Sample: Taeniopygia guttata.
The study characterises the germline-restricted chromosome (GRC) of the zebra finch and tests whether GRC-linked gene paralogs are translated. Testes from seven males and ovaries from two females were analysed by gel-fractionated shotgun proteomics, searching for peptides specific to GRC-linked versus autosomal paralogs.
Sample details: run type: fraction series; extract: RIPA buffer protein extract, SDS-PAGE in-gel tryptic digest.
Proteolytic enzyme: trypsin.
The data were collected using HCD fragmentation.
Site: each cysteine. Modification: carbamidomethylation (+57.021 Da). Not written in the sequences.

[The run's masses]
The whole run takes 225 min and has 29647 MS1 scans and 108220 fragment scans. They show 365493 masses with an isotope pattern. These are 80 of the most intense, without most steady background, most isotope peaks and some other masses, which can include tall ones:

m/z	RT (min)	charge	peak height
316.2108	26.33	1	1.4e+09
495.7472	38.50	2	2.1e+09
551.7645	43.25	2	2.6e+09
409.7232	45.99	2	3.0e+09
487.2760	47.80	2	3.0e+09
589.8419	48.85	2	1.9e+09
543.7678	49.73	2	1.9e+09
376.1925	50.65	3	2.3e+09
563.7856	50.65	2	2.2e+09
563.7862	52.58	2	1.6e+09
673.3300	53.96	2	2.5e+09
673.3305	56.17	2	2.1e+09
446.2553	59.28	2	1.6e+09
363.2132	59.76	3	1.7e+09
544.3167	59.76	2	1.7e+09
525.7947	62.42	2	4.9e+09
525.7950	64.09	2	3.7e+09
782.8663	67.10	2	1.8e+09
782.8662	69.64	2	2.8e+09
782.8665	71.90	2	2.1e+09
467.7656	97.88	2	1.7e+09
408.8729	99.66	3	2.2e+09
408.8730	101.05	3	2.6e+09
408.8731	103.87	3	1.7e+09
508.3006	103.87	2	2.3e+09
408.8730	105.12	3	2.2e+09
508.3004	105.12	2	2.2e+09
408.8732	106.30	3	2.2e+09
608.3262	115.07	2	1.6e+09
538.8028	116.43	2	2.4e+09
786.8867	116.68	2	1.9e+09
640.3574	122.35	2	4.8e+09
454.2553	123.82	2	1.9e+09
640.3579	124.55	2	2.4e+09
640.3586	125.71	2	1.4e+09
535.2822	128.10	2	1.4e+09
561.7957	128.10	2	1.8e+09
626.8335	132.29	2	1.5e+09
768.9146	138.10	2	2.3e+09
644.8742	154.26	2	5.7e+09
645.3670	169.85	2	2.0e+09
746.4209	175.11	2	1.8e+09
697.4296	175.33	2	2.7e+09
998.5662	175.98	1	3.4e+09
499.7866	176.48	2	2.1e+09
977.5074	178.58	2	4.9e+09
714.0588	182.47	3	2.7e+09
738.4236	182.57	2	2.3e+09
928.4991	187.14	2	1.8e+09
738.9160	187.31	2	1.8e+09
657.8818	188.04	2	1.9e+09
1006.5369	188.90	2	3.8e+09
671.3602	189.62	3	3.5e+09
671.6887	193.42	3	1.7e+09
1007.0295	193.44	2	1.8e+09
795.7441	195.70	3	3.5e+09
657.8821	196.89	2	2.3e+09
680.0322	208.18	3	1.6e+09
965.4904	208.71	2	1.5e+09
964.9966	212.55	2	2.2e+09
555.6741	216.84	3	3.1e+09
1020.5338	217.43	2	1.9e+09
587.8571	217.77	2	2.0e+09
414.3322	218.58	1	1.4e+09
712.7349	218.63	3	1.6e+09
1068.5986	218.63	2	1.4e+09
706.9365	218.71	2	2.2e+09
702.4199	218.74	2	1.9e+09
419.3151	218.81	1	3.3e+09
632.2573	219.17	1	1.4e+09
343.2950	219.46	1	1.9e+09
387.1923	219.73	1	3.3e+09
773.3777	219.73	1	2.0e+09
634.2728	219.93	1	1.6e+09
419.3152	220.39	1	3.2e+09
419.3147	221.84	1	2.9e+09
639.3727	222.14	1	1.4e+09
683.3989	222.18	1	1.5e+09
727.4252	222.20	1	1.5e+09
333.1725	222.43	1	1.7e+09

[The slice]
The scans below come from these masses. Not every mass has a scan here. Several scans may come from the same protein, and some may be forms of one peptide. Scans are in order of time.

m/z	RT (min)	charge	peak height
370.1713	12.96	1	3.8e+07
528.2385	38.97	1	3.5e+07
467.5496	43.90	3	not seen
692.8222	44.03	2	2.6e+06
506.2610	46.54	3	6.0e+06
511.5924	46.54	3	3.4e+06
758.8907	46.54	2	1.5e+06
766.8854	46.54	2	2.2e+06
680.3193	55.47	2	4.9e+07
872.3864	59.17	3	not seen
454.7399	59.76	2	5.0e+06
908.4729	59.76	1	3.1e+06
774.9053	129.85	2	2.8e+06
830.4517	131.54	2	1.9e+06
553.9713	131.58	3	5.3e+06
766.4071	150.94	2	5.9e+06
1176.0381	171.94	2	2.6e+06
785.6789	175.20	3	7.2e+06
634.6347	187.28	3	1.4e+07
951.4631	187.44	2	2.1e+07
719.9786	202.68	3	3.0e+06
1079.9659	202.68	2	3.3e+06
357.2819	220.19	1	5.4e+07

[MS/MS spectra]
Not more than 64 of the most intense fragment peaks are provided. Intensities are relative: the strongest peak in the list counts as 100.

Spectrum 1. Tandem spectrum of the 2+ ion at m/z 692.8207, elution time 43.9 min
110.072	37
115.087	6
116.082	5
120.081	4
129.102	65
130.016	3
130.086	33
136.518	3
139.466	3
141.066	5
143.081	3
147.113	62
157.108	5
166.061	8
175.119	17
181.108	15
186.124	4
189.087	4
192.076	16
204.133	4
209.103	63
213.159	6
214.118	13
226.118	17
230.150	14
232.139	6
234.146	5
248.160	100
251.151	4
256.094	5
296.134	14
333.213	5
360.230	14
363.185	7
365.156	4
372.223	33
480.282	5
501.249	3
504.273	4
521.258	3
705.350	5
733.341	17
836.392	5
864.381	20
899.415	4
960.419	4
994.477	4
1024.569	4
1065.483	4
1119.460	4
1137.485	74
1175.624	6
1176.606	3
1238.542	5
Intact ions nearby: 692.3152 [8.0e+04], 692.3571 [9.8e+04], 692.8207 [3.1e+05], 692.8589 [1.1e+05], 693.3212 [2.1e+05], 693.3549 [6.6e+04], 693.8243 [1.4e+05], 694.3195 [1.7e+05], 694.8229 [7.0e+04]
Proposed peptide: RPCFTAMGTDTK (fairly confident)
Labelled peaks:
110.072	37	none
115.087	6	none
116.082	5	none
120.081	4	imm(F)
129.102	65	y1-H2O
130.016	3	none
130.086	33	y1-NH3
136.518	3	none
139.466	3	none
141.066	5	none
143.081	3	none
147.113	62	y1
157.108	5	none
166.061	8	none
175.119	17	none
181.108	15	none
186.124	4	none
189.087	4	none
192.076	16	none
204.133	4	none
209.103	63	none
213.159	6	none
214.118	13	none
226.118	17	none
230.150	14	y2-H2O
232.139	6	none
234.146	5	none
248.160	100	y2
251.151	4	none
256.094	5	none
296.134	14	none
333.213	5	none
360.230	14	none
363.185	7	y3
365.156	4	none
372.223	33	none
480.282	5	none
501.249	3	none
504.273	4	none
521.258	3	y5
705.350	5	a6
733.341	17	b6
836.392	5	a7
864.381	20	b7
899.415	4	none
960.419	4	none
994.477	4	none
1024.569	4	none
1065.483	4	none
1119.460	4	b10-H2O
1137.485	74	b10
1175.624	6	none
1176.606	3	none
1238.542	5	b11

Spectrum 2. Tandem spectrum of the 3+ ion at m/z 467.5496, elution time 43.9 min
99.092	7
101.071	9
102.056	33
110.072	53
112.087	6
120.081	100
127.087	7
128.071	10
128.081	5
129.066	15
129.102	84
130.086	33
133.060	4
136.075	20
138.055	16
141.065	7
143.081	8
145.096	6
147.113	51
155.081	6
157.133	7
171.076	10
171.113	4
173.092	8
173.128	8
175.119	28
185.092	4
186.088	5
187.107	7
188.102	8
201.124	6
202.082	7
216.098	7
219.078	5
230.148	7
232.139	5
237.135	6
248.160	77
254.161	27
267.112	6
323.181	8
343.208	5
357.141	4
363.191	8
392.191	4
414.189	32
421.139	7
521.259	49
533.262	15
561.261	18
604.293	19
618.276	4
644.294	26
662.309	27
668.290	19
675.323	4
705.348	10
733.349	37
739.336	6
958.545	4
Against scan 1, the neutral mass is about 16.00 Da heavier. Recurring here: scan 1's b6, y1, y2, y3 and y5.
Proposed peptide: RPCFTAM(ox)GTDTK (confident)
Labelled peaks:
99.092	7	none
101.071	9	none
102.056	33	none
110.072	53	none
112.087	6	imm(R-NH3)
120.081	100	imm(F)
127.087	7	none
128.071	10	none
128.081	5	none
129.066	15	none
129.102	84	y1-H2O
130.086	33	y1-NH3
133.060	4	none
136.075	20	none
138.055	16	none
141.065	7	none
143.081	8	none
145.096	6	none
147.113	51	y1
155.081	6	none
157.133	7	none
171.076	10	none
171.113	4	none
173.092	8	y3-H2O++
173.128	8	none
175.119	28	none
185.092	4	none
186.088	5	none
187.107	7	none
188.102	8	none
201.124	6	none
202.082	7	none
216.098	7	none
219.078	5	int AM(ox)
230.148	7	y2-H2O
232.139	5	none
237.135	6	b2-NH3
248.160	77	y2
254.161	27	b2
267.112	6	none
323.181	8	none
343.208	5	none
357.141	4	none
363.191	8	y3
392.191	4	none
414.189	32	b3
421.139	7	int M(ox)GTD
521.259	49	y5
533.262	15	a4
561.261	18	b4
604.293	19	y6-CH4SO
618.276	4	none
644.294	26	b5-H2O
662.309	27	b5
668.290	19	y6
675.323	4	none
705.348	10	a6
733.349	37	b6
739.336	6	y7
958.545	4	none

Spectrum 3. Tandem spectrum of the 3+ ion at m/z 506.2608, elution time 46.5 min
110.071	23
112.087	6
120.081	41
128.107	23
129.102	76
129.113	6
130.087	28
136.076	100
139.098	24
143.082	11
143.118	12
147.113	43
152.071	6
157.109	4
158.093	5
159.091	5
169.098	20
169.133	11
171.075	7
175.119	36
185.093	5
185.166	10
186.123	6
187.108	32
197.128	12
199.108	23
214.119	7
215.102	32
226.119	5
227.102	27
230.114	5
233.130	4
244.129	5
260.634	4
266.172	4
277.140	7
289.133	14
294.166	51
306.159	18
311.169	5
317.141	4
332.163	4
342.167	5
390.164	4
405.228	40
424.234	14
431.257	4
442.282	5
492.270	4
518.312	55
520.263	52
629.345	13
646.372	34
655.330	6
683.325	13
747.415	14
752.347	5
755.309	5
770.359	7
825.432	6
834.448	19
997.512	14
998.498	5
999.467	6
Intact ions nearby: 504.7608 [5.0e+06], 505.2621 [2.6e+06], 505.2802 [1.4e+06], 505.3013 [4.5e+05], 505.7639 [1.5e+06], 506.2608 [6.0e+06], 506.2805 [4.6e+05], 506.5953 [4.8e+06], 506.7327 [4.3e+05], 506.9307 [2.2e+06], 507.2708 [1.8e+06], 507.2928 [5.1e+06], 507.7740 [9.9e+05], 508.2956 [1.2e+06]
Proposed peptide: RHPEYSTQLVMR (confident)
Labelled peaks:
110.071	23	imm(H)
112.087	6	imm(R-NH3)
120.081	41	none
128.107	23	none
129.102	76	none
129.113	6	a1
130.087	28	none
136.076	100	imm(Y)
139.098	24	none
143.082	11	none
143.118	12	none
147.113	43	none
152.071	6	none
157.109	4	y1-H2O
158.093	5	y1-NH3
159.091	5	none
169.098	20	none
169.133	11	none
171.075	7	none
175.119	36	y1
185.093	5	none
185.166	10	none
186.123	6	none
187.108	32	b3-H2O++
197.128	12	none
199.108	23	int PE-CO
214.119	7	none
215.102	32	none
226.119	5	none
227.102	27	int PE
230.114	5	int TQ
233.130	4	none
244.129	5	none
260.634	4	b4++
266.172	4	a2
277.140	7	b2-NH3
289.133	14	y2-NH3
294.166	51	b2
306.159	18	y2
311.169	5	none
317.141	4	none
332.163	4	none
342.167	5	b5++
390.164	4	int PEY
405.228	40	y3
424.234	14	none
431.257	4	none
442.282	5	none
492.270	4	a4
518.312	55	y4
520.263	52	b4
629.345	13	y5-NH3
646.372	34	y5
655.330	6	a5
683.325	13	b5
747.415	14	y6
752.347	5	b6-H2O
755.309	5	none
770.359	7	b6
825.432	6	none
834.448	19	y7
997.512	14	y8
998.498	5	none
999.467	6	b8

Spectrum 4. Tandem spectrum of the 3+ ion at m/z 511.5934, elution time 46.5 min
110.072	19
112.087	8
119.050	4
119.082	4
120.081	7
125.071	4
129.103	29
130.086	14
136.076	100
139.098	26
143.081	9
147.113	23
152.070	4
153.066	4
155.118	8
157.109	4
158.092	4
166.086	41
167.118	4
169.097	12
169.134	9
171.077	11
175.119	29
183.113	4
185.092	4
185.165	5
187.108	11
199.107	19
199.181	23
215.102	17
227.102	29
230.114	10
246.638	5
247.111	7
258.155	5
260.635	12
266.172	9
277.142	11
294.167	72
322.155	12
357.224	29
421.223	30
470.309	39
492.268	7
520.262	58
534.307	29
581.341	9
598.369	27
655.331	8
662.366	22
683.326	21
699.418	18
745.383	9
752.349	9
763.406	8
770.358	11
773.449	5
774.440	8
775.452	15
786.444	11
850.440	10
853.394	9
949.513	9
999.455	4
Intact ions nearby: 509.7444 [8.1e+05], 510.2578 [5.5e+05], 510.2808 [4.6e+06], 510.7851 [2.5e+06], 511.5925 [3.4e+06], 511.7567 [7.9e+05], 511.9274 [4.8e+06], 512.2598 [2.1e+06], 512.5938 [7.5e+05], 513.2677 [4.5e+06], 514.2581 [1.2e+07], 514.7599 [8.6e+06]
Relative to scan 3, this peptide measures about 16.00 Da heavier. Recurring here: scan 3's b2, b4, b4++, b5, b6 and y1. Shifted by that mass: scan 3's y2 to 322.155, y3 to 421.223, y4 to 534.307, y5 to 662.366, y6 to 763.406.
Proposed peptide: RHPEYSTQLVM(ox)R (confident)
Labelled peaks:
110.072	19	imm(H)
112.087	8	imm(R-NH3)
119.050	4	none
119.082	4	none
120.081	7	none
125.071	4	none
129.103	29	none
130.086	14	none
136.076	100	imm(Y)
139.098	26	none
143.081	9	none
147.113	23	none
152.070	4	none
153.066	4	y2-NH3++
155.118	8	none
157.109	4	y1-H2O
158.092	4	y1-NH3
166.086	41	none
167.118	4	none
169.097	12	none
169.134	9	none
171.077	11	none
175.119	29	y1
183.113	4	none
185.092	4	none
185.165	5	none
187.108	11	b3-H2O++
199.107	19	int PE-CO
199.181	23	none
215.102	17	none
227.102	29	int PE
230.114	10	int TQ
246.638	5	none
247.111	7	int VM(ox)
258.155	5	y2-CH4SO
260.635	12	b4++
266.172	9	a2
277.142	11	b2-NH3
294.167	72	b2
322.155	12	y2
357.224	29	y3-CH4SO
421.223	30	y3
470.309	39	y4-CH4SO
492.268	7	a4
520.262	58	b4
534.307	29	y4
581.341	9	none
598.369	27	y5-CH4SO
655.331	8	a5
662.366	22	y5
683.326	21	b5
699.418	18	y6-CH4SO
745.383	9	none
752.349	9	b6-H2O
763.406	8	y6
770.358	11	b6
773.449	5	none
774.440	8	none
775.452	15	none
786.444	11	y7-CH4SO
850.440	10	y7
853.394	9	b7-H2O
949.513	9	y8-CH4SO
999.455	4	none

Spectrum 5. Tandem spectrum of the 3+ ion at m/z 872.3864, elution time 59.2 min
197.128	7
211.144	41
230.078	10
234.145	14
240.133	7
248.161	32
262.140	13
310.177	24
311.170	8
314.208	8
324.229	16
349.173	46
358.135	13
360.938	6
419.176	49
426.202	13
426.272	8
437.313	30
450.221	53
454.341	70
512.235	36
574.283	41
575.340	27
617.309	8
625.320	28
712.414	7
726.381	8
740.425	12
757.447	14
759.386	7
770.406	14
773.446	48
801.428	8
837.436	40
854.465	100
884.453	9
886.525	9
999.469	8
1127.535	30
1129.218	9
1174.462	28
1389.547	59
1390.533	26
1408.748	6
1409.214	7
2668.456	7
Proposed peptide: KQESTPVNDQVSQCCNDLYSDK (confident)
Labelled peaks:
197.128	7	none
211.144	41	none
230.078	10	none
234.145	14	none
240.133	7	b2-NH3
248.161	32	none
262.140	13	y2
310.177	24	none
311.170	8	int PVN
314.208	8	none
324.229	16	none
349.173	46	y3
358.135	13	int NDQ
360.938	6	none
419.176	49	none
426.202	13	int PVND
426.272	8	none
437.313	30	none
450.221	53	none
454.341	70	none
512.235	36	y4
574.283	41	b5
575.340	27	none
617.309	8	none
625.320	28	y5
712.414	7	none
726.381	8	none
740.425	12	none
757.447	14	none
759.386	7	none
770.406	14	b7
773.446	48	none
801.428	8	none
837.436	40	none
854.465	100	none
884.453	9	b8
886.525	9	none
999.469	8	b9
1127.535	30	b10
1129.218	9	none
1174.462	28	y9
1389.547	59	y11
1390.533	26	none
1408.748	6	none
1409.214	7	none
2668.456	7	none

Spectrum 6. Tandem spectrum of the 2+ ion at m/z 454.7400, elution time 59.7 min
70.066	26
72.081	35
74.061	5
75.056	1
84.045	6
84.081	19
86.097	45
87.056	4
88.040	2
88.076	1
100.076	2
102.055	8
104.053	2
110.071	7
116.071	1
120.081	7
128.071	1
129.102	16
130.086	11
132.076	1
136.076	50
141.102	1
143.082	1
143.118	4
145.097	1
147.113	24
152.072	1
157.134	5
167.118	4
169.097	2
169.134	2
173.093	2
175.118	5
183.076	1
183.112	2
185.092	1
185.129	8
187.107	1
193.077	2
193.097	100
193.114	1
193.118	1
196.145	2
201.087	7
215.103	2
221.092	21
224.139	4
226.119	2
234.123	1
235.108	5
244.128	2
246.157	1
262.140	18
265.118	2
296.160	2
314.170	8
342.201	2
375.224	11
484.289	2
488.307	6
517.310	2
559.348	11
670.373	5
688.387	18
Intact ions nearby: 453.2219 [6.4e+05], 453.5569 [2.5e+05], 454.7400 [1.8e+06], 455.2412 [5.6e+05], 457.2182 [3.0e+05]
Proposed peptide: GYEALLDK (confident)
Labelled peaks:
70.066	26	none
72.081	35	none
74.061	5	none
75.056	1	none
84.045	6	imm(E-H2O)
84.081	19	imm(K-NH3)
86.097	45	imm(L/I)
87.056	4	none
88.040	2	imm(D)
88.076	1	none
100.076	2	none
102.055	8	imm(E)
104.053	2	none
110.071	7	none
116.071	1	none
120.081	7	none
128.071	1	none
129.102	16	y1-H2O
130.086	11	y1-NH3
132.076	1	none
136.076	50	imm(Y)
141.102	1	none
143.082	1	none
143.118	4	none
145.097	1	none
147.113	24	y1
152.072	1	none
157.134	5	int AL-CO
167.118	4	none
169.097	2	none
169.134	2	none
173.093	2	int EA-CO
175.118	5	none
183.076	1	int EA-H2O
183.112	2	none
185.092	1	none
185.129	8	int AL
187.107	1	none
193.077	2	none
193.097	100	a2
193.114	1	none
193.118	1	none
196.145	2	none
201.087	7	int EA
215.103	2	none
221.092	21	b2
224.139	4	none
226.119	2	none
234.123	1	none
235.108	5	none
244.128	2	y2-H2O
246.157	1	none
262.140	18	y2
265.118	2	none
296.160	2	int EAL-H2O
314.170	8	int EAL
342.201	2	int LLD
375.224	11	y3
484.289	2	none
488.307	6	y4
517.310	2	none
559.348	11	y5
670.373	5	y6-H2O
688.387	18	y6

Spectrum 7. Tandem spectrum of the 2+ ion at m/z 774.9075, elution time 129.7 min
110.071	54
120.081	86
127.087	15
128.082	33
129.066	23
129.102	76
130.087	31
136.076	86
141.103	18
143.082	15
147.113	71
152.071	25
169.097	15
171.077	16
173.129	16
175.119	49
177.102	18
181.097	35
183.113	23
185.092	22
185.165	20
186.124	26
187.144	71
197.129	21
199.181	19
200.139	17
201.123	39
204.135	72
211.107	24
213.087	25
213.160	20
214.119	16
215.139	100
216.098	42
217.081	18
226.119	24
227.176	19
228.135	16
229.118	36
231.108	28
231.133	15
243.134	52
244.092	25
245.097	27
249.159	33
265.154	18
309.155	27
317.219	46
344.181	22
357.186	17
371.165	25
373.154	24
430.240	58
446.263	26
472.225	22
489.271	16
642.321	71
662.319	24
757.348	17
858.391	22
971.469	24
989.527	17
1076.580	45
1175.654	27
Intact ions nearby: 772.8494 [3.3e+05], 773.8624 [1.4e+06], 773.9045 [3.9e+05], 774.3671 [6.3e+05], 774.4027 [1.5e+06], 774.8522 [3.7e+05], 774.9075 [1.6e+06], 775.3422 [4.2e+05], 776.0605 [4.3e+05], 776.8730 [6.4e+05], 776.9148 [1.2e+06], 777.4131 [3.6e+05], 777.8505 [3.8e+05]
Proposed peptide: M(ox)PQVSTDTLLEIGK via the M+1 peak (fairly confident)
Labelled peaks:
110.071	54	none
120.081	86	none
127.087	15	none
128.082	33	none
129.066	23	none
129.102	76	y1-H2O
130.087	31	y1-NH3
136.076	86	none
141.103	18	none
143.082	15	none
147.113	71	y1
152.071	25	none
169.097	15	none
171.077	16	none
173.129	16	none
175.119	49	none
177.102	18	none
181.097	35	b2-CH4SO
183.113	23	none
185.092	22	none
185.165	20	none
186.124	26	y2-H2O
187.144	71	none
197.129	21	none
199.181	19	none
200.139	17	none
201.123	39	none
204.135	72	y2
211.107	24	none
213.087	25	none
213.160	20	none
214.119	16	none
215.139	100	none
216.098	42	none
217.081	18	none
226.119	24	none
227.176	19	none
228.135	16	none
229.118	36	none
231.108	28	none
231.133	15	none
243.134	52	none
244.092	25	none
245.097	27	b2
249.159	33	none
265.154	18	none
309.155	27	b3-CH4SO
317.219	46	y3
344.181	22	none
357.186	17	none
371.165	25	none
373.154	24	b3
430.240	58	none
446.263	26	y4
472.225	22	b4
489.271	16	none
642.321	71	none
662.319	24	none
757.348	17	none
858.391	22	none
971.469	24	none
989.527	17	none
1076.580	45	y10
1175.654	27	y11

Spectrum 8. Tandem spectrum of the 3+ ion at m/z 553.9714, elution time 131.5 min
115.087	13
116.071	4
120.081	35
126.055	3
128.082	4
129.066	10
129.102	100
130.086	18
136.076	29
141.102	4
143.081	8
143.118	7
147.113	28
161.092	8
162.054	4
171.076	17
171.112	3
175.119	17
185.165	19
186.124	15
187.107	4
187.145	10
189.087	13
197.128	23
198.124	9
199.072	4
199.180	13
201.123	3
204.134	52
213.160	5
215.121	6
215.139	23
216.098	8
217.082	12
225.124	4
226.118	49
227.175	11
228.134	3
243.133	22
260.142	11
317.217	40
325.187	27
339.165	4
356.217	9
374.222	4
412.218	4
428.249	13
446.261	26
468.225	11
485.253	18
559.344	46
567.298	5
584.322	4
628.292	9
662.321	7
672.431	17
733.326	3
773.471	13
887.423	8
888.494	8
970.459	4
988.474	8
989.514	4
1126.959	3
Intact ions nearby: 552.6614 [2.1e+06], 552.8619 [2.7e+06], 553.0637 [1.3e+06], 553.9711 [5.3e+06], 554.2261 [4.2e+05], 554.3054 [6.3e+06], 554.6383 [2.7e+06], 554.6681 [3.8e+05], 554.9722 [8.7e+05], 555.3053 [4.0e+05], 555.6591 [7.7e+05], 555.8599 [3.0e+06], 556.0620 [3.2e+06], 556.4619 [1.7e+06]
Proposed peptide: KMPQVSTDTLLEIGK (confident)
Labelled peaks:
115.087	13	none
116.071	4	none
120.081	35	none
126.055	3	none
128.082	4	none
129.066	10	none
129.102	100	y1-H2O
130.086	18	y1-NH3
136.076	29	none
141.102	4	none
143.081	8	none
143.118	7	none
147.113	28	y1
161.092	8	none
162.054	4	none
171.076	17	none
171.112	3	none
175.119	17	none
185.165	19	none
186.124	15	y2-H2O
187.107	4	y2-NH3
187.145	10	none
189.087	13	none
197.128	23	none
198.124	9	none
199.072	4	none
199.180	13	none
201.123	3	none
204.134	52	y2
213.160	5	none
215.121	6	y4-NH3++
215.139	23	none
216.098	8	none
217.082	12	none
225.124	4	none
226.118	49	none
227.175	11	none
228.134	3	none
243.133	22	b4++
260.142	11	b2
317.217	40	y3
325.187	27	int PQV
339.165	4	none
356.217	9	int LLE
374.222	4	none
412.218	4	int PQVS
428.249	13	y4-H2O
446.261	26	y4
468.225	11	b4-NH3
485.253	18	b4
559.344	46	y5
567.298	5	b5-NH3
584.322	4	b5
628.292	9	int PQVSTD
662.321	7	none
672.431	17	y6
733.326	3	none
773.471	13	y7
887.423	8	b8
888.494	8	y8
970.459	4	b9-H2O
988.474	8	b9
989.514	4	none
1126.959	3	none

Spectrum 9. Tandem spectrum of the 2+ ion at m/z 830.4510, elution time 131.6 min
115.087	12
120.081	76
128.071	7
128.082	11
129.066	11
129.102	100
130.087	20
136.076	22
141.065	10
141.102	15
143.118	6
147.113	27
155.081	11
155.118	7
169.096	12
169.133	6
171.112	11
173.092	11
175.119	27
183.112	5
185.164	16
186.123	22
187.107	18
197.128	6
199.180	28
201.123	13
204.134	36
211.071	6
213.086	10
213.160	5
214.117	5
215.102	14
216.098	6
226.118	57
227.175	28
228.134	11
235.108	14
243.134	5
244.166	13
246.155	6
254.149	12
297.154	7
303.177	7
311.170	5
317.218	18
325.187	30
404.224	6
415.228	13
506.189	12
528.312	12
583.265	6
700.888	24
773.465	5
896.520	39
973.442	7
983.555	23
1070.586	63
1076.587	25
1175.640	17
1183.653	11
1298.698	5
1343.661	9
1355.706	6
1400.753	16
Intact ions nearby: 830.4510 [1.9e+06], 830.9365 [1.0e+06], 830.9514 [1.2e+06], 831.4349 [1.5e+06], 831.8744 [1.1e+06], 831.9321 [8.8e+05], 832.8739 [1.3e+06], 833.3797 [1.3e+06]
The same neutral mass as scan 8, at another charge and at about the same time. Recurring here: that scan's y1, y2, y3 and y7.
Proposed peptide: KMPQVSTDTLLEIGK (confident)
Labelled peaks:
115.087	12	none
120.081	76	none
128.071	7	none
128.082	11	none
129.066	11	none
129.102	100	y1-H2O
130.087	20	y1-NH3
136.076	22	none
141.065	10	none
141.102	15	none
143.118	6	none
147.113	27	y1
155.081	11	none
155.118	7	none
169.096	12	none
169.133	6	none
171.112	11	none
173.092	11	none
175.119	27	none
183.112	5	none
185.164	16	none
186.123	22	y2-H2O
187.107	18	y2-NH3
197.128	6	none
199.180	28	none
201.123	13	none
204.134	36	y2
211.071	6	none
213.086	10	none
213.160	5	none
214.117	5	none
215.102	14	none
216.098	6	none
226.118	57	none
227.175	28	none
228.134	11	none
235.108	14	none
243.134	5	none
244.166	13	none
246.155	6	none
254.149	12	none
297.154	7	none
303.177	7	none
311.170	5	none
317.218	18	y3
325.187	30	none
404.224	6	none
415.228	13	none
506.189	12	none
528.312	12	none
583.265	6	none
700.888	24	y13++
773.465	5	y7
896.520	39	none
973.442	7	none
983.555	23	none
1070.586	63	none
1076.587	25	y10
1175.640	17	y11
1183.653	11	none
1298.698	5	none
1343.661	9	b12
1355.706	6	none
1400.753	16	y13

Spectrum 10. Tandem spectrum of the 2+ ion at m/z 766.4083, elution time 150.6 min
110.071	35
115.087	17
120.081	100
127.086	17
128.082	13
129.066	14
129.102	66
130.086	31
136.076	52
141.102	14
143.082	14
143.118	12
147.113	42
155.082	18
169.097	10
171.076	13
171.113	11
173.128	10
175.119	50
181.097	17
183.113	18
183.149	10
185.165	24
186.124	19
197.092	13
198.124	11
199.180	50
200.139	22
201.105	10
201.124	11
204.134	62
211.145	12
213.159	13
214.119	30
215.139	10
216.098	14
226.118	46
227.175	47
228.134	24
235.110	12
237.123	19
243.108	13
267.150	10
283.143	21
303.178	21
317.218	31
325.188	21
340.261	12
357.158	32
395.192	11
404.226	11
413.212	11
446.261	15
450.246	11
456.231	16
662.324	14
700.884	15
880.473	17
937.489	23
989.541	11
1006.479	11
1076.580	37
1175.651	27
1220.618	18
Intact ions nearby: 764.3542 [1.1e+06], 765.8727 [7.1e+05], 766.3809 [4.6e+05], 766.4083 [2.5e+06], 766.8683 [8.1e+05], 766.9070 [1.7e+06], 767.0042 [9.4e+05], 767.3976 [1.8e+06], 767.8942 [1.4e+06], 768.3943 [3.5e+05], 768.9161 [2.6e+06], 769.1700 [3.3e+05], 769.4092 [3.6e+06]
Against scan 9, the neutral mass is about 128.09 Da lighter. Recurring here: scan 9's y1, y2, y3, y10, y11 and y13++.
Proposed peptide: MPQVSTDTLLEIGK (confident)
Labelled peaks:
110.071	35	none
115.087	17	none
120.081	100	none
127.086	17	none
128.082	13	none
129.066	14	none
129.102	66	y1-H2O
130.086	31	y1-NH3
136.076	52	none
141.102	14	none
143.082	14	none
143.118	12	none
147.113	42	y1
155.082	18	none
169.097	10	none
171.076	13	none
171.113	11	none
173.128	10	none
175.119	50	none
181.097	17	none
183.113	18	none
183.149	10	none
185.165	24	none
186.124	19	y2-H2O
197.092	13	none
198.124	11	none
199.180	50	none
200.139	22	none
201.105	10	a2
201.124	11	none
204.134	62	y2
211.145	12	none
213.159	13	none
214.119	30	none
215.139	10	none
216.098	14	none
226.118	46	none
227.175	47	none
228.134	24	none
235.110	12	none
237.123	19	none
243.108	13	none
267.150	10	none
283.143	21	none
303.178	21	none
317.218	31	y3
325.188	21	int PQV
340.261	12	none
357.158	32	b3
395.192	11	none
404.226	11	none
413.212	11	none
446.261	15	y4
450.246	11	none
456.231	16	b4
662.324	14	none
700.884	15	y13++
880.473	17	none
937.489	23	none
989.541	11	y9
1006.479	11	none
1076.580	37	y10
1175.651	27	y11
1220.618	18	none

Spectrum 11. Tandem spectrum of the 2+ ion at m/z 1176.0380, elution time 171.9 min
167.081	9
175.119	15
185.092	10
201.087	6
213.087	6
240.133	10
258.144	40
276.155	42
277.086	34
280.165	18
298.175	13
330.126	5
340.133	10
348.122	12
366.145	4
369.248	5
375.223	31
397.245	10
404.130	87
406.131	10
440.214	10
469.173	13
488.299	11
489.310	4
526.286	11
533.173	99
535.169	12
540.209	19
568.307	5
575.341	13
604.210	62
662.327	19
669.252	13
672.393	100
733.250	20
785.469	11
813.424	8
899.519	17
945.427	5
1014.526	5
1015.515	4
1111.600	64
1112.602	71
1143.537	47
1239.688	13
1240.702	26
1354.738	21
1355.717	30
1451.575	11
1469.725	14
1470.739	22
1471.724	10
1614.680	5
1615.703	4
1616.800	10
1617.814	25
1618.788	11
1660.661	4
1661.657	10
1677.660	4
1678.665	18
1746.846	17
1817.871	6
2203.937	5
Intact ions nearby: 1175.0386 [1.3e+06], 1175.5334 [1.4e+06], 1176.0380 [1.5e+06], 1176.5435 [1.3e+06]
Proposed peptide: no peptide assigned

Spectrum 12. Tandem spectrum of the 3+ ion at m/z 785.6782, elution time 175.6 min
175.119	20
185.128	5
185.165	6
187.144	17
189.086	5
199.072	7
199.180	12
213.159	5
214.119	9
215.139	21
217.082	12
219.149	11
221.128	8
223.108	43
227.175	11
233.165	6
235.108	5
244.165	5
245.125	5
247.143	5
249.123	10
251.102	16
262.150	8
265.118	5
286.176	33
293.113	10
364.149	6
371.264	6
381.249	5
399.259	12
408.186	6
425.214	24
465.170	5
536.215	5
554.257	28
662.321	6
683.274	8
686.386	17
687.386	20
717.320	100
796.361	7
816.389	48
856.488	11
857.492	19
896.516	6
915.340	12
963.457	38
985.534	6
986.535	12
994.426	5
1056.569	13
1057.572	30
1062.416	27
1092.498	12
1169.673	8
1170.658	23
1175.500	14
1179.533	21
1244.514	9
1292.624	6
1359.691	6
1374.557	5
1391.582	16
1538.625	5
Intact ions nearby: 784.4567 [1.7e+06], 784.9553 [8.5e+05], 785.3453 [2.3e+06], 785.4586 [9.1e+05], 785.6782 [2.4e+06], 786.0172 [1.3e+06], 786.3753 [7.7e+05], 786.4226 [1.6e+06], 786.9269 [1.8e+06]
Proposed peptide: SYEPDHDAFLSEFVYEYSR via the M+1 peak (confident)
Labelled peaks:
175.119	20	y1
185.128	5	none
185.165	6	none
187.144	17	none
189.086	5	int SE-CO
199.072	7	int SE-H2O
199.180	12	none
213.159	5	none
214.119	9	none
215.139	21	none
217.082	12	int SE
219.149	11	int FV-CO
221.128	8	none
223.108	43	a2
227.175	11	none
233.165	6	none
235.108	5	none
244.165	5	none
245.125	5	y2-NH3
247.143	5	int FV
249.123	10	none
251.102	16	b2
262.150	8	y2
265.118	5	int YE-CO
286.176	33	none
293.113	10	int YE
364.149	6	int SEF
371.264	6	none
381.249	5	none
399.259	12	none
408.186	6	y3-NH3
425.214	24	y3
465.170	5	int PDHD
536.215	5	none
554.257	28	y4
662.321	6	none
683.274	8	int PDHDAF
686.386	17	none
687.386	20	none
717.320	100	y5
796.361	7	none
816.389	48	y6
856.488	11	none
857.492	19	none
896.516	6	none
915.340	12	b8
963.457	38	y7
985.534	6	none
986.535	12	none
994.426	5	none
1056.569	13	none
1057.572	30	none
1062.416	27	b9
1092.498	12	y8
1169.673	8	none
1170.658	23	none
1175.500	14	b10
1179.533	21	y9
1244.514	9	b11-H2O
1292.624	6	y10
1359.691	6	none
1374.557	5	none
1391.582	16	b12
1538.625	5	none

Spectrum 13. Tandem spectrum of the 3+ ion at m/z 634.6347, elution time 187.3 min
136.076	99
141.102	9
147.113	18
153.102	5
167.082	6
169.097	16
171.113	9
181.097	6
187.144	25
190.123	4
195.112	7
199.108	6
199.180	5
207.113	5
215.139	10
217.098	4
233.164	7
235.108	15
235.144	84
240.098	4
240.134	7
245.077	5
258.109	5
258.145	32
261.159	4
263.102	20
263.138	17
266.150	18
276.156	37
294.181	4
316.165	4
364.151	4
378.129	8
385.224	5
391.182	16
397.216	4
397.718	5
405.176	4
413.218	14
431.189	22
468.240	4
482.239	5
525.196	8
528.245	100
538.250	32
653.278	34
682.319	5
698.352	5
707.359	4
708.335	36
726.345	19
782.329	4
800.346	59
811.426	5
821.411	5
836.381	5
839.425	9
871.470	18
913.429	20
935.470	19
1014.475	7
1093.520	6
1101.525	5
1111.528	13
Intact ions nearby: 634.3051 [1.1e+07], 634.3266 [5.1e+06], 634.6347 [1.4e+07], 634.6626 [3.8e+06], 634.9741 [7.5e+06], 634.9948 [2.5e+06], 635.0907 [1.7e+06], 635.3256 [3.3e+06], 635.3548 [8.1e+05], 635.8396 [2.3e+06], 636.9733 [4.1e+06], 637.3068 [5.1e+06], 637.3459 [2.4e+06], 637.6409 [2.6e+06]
Proposed peptide: YVPPAFDPTLFDFDEK via the M+1 peak (confident)
Labelled peaks:
136.076	99	imm(Y)
141.102	9	int PA-CO
147.113	18	y1
153.102	5	none
167.082	6	none
169.097	16	int PA
171.113	9	int PT-CO
181.097	6	int PT-H2O
187.144	25	int TL-CO
190.123	4	none
195.112	7	int PP
199.108	6	int PT
199.180	5	none
207.113	5	none
215.139	10	int TL
217.098	4	none
233.164	7	int LF-CO
235.108	15	int FD-CO
235.144	84	a2
240.098	4	none
240.134	7	none
245.077	5	int DE
258.109	5	none
258.145	32	y2-H2O
261.159	4	int LF
263.102	20	int FD
263.138	17	b2
266.150	18	int PPA
276.156	37	y2
294.181	4	int VPP
316.165	4	int PAF
364.151	4	none
378.129	8	int DFD
385.224	5	none
391.182	16	y3
397.216	4	none
397.718	5	none
405.176	4	none
413.218	14	int PPAF
431.189	22	int PAFD
468.240	4	none
482.239	5	none
525.196	8	int FDFD
528.245	100	int PPAFD
538.250	32	y4
653.278	34	y5
682.319	5	none
698.352	5	none
707.359	4	none
708.335	36	none
726.345	19	none
782.329	4	y6-H2O
800.346	59	y6
811.426	5	none
821.411	5	none
836.381	5	none
839.425	9	none
871.470	18	none
913.429	20	y7
935.470	19	none
1014.475	7	y8
1093.520	6	y9-H2O
1101.525	5	none
1111.528	13	y9

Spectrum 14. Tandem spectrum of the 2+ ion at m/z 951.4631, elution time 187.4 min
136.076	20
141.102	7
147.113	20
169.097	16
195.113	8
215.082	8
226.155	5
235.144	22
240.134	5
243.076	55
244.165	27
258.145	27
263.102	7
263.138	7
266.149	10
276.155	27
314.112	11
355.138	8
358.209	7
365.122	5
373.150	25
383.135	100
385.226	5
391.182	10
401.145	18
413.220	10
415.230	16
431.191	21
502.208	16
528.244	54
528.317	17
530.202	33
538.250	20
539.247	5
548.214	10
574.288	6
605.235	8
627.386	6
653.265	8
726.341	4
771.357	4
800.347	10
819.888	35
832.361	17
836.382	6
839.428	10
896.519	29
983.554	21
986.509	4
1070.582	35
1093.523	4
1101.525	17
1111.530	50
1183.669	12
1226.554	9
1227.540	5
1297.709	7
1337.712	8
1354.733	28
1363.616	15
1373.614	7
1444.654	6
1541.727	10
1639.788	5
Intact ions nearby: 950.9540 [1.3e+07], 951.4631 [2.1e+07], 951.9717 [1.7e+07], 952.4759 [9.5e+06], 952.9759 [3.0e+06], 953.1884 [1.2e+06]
Proposed peptide: YVPPAFDPTLFDFDEK via the M+1 peak (fairly confident)
Labelled peaks:
136.076	20	imm(Y)
141.102	7	none
147.113	20	y1
169.097	16	none
195.113	8	none
215.082	8	none
226.155	5	none
235.144	22	a2
240.134	5	none
243.076	55	none
244.165	27	none
258.145	27	y2-H2O
263.102	7	none
263.138	7	b2
266.149	10	int PPA
276.155	27	y2
314.112	11	none
355.138	8	none
358.209	7	none
365.122	5	none
373.150	25	none
383.135	100	none
385.226	5	none
391.182	10	y3
401.145	18	none
413.220	10	int PPAF
415.230	16	none
431.191	21	int PAFD
502.208	16	none
528.244	54	int PPAFD
528.317	17	none
530.202	33	none
538.250	20	y4
539.247	5	none
548.214	10	none
574.288	6	int PTLFD
605.235	8	none
627.386	6	none
653.265	8	none
726.341	4	none
771.357	4	y13++
800.347	10	y6
819.888	35	y14++
832.361	17	none
836.382	6	none
839.428	10	none
896.519	29	none
983.554	21	none
986.509	4	none
1070.582	35	none
1093.523	4	y9-H2O
1101.525	17	none
1111.530	50	y9
1183.669	12	none
1226.554	9	y10
1227.540	5	none
1297.709	7	none
1337.712	8	none
1354.733	28	none
1363.616	15	none
1373.614	7	y11
1444.654	6	y12
1541.727	10	y13
1639.788	5	none

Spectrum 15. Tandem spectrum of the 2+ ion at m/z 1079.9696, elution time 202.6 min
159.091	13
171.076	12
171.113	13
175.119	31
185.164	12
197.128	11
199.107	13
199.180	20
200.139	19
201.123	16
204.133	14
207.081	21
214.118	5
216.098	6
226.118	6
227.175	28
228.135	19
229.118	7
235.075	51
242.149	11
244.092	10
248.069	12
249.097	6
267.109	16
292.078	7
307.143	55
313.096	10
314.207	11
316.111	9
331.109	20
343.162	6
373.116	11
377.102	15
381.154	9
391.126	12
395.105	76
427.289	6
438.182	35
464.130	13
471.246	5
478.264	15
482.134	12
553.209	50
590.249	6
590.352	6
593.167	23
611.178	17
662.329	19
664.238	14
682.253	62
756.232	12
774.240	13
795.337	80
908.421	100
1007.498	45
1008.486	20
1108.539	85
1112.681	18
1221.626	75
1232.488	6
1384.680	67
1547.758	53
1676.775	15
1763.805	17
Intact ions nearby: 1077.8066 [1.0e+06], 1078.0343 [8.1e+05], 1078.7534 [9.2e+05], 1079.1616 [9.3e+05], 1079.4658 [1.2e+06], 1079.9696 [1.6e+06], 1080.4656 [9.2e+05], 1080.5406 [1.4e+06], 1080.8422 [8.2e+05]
Proposed peptide: M(ox)SCSEYYLTVIIEDMCK via the M+1 peak (confident)
Labelled peaks:
159.091	13	none
171.076	12	b2-CH4SO
171.113	13	none
175.119	31	none
185.164	12	none
197.128	11	none
199.107	13	none
199.180	20	int II-CO
200.139	19	none
201.123	16	int TV
204.133	14	none
207.081	21	a2
214.118	5	none
216.098	6	none
226.118	6	none
227.175	28	int II
228.135	19	none
229.118	7	none
235.075	51	b2
242.149	11	none
244.092	10	none
248.069	12	int SC
249.097	6	none
267.109	16	none
292.078	7	int MC
307.143	55	y2
313.096	10	none
314.207	11	int LTV
316.111	9	none
331.109	20	b3-CH4SO
343.162	6	none
373.116	11	none
377.102	15	none
381.154	9	none
391.126	12	none
395.105	76	b3
427.289	6	int LTVI
438.182	35	y3
464.130	13	b4-H2O
471.246	5	int IIED
478.264	15	none
482.134	12	b4
553.209	50	y4
590.249	6	none
590.352	6	none
593.167	23	b5-H2O
611.178	17	b5
662.329	19	none
664.238	14	y5-H2O
682.253	62	y5
756.232	12	b6-H2O
774.240	13	b6
795.337	80	y6
908.421	100	y7
1007.498	45	y8
1008.486	20	none
1108.539	85	y9
1112.681	18	none
1221.626	75	y10
1232.488	6	b10-H2O
1384.680	67	y11
1547.758	53	y12
1676.775	15	y13
1763.805	17	y14

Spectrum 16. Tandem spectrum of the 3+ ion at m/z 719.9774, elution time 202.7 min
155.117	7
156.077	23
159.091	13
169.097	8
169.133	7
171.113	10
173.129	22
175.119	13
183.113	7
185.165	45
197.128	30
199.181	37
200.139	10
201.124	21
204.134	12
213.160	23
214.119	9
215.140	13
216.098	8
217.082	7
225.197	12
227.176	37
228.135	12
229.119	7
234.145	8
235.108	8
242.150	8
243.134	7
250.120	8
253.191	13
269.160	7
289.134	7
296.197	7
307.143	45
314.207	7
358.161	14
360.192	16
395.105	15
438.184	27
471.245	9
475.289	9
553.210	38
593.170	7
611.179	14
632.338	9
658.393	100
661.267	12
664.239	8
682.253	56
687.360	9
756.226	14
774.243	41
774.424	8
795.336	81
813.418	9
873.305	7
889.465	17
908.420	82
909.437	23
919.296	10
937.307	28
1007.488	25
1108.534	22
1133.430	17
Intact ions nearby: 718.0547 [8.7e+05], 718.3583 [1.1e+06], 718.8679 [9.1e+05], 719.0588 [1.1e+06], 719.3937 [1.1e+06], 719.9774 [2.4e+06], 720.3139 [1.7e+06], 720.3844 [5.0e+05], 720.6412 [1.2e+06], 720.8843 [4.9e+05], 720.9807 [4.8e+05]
Proposed peptide: M(ox)SCSEYYLTVIIEDMCK (confident)
Labelled peaks:
155.117	7	none
156.077	23	none
159.091	13	none
169.097	8	none
169.133	7	none
171.113	10	none
173.129	22	int TV-CO
175.119	13	none
183.113	7	int TV-H2O
185.165	45	int VI-CO
197.128	30	int LT-H2O
199.181	37	int II-CO
200.139	10	none
201.124	21	int TV
204.134	12	none
213.160	23	int VI
214.119	9	none
215.140	13	int LT
216.098	8	none
217.082	7	int SE
225.197	12	none
227.176	37	int II
228.135	12	none
229.119	7	none
234.145	8	none
235.108	8	none
242.150	8	none
243.134	7	int IE
250.120	8	none
253.191	13	none
269.160	7	none
289.134	7	y2-H2O
296.197	7	int LTV-H2O
307.143	45	y2
314.207	7	int LTV
358.161	14	int IED
360.192	16	none
395.105	15	b3
438.184	27	y3
471.245	9	int IIED
475.289	9	none
553.210	38	y4
593.170	7	b5-H2O
611.179	14	b5
632.338	9	none
658.393	100	none
661.267	12	none
664.239	8	y5-H2O
682.253	56	y5
687.360	9	none
756.226	14	b6-H2O
774.243	41	b6
774.424	8	none
795.336	81	y6
813.418	9	none
873.305	7	b7-CH4SO
889.465	17	none
908.420	82	y7
909.437	23	none
919.296	10	b7-H2O
937.307	28	b7
1007.488	25	y8
1108.534	22	y9
1133.430	17	b9-H2O

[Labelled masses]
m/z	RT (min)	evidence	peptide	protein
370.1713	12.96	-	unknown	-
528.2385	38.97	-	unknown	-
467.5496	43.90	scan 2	RPCFTAM(ox)GTDTK	Albumin (A0A674HGM4)
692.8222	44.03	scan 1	RPCFTAMGTDTK	Albumin (A0A674HGM4)
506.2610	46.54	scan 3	RHPEYSTQLVMR	Albumin (A0A674HGM4)
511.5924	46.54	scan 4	RHPEYSTQLVM(ox)R	Albumin (A0A674HGM4)
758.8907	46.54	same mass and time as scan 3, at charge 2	RHPEYSTQLVMR	Albumin (A0A674HGM4)
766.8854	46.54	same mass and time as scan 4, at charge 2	RHPEYSTQLVM(ox)R	Albumin (A0A674HGM4)
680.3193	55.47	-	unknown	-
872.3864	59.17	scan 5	KQESTPVNDQVSQCCNDLYSDK	Albumin (A0A674HGM4)
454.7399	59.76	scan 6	GYEALLDK	Albumin (A0A674HGM4)
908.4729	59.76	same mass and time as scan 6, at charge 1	GYEALLDK	Albumin (A0A674HGM4)
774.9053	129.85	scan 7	M(ox)PQVSTDTLLEIGK via the M+1 peak	Albumin (A0A674HGM4)
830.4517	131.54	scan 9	KMPQVSTDTLLEIGK	Albumin (A0A674HGM4)
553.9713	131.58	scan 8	KMPQVSTDTLLEIGK	Albumin (A0A674HGM4)
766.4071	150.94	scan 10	MPQVSTDTLLEIGK	Albumin (A0A674HGM4)
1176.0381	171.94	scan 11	unknown	-
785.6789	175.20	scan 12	SYEPDHDAFLSEFVYEYSR via the M+1 peak	Albumin (A0A674HGM4)
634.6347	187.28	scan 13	YVPPAFDPTLFDFDEK via the M+1 peak	Albumin (A0A674HGM4)
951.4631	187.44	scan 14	YVPPAFDPTLFDFDEK via the M+1 peak	Albumin (A0A674HGM4)
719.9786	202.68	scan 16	M(ox)SCSEYYLTVIIEDMCK	Albumin (A0A674HGM4)
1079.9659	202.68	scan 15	M(ox)SCSEYYLTVIIEDMCK via the M+1 peak	Albumin (A0A674HGM4)
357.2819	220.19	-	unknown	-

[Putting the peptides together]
- Scans 1, 2, 3, 4, 5, 6, 7, 8, 9, 10, 12, 13, 14, 15 and 16: 9 peptides of Albumin (LOC751979, A0A674HGM4). These scans cover residues 346-376, 380-387, 442-456 and 474-540 of its 615 residues.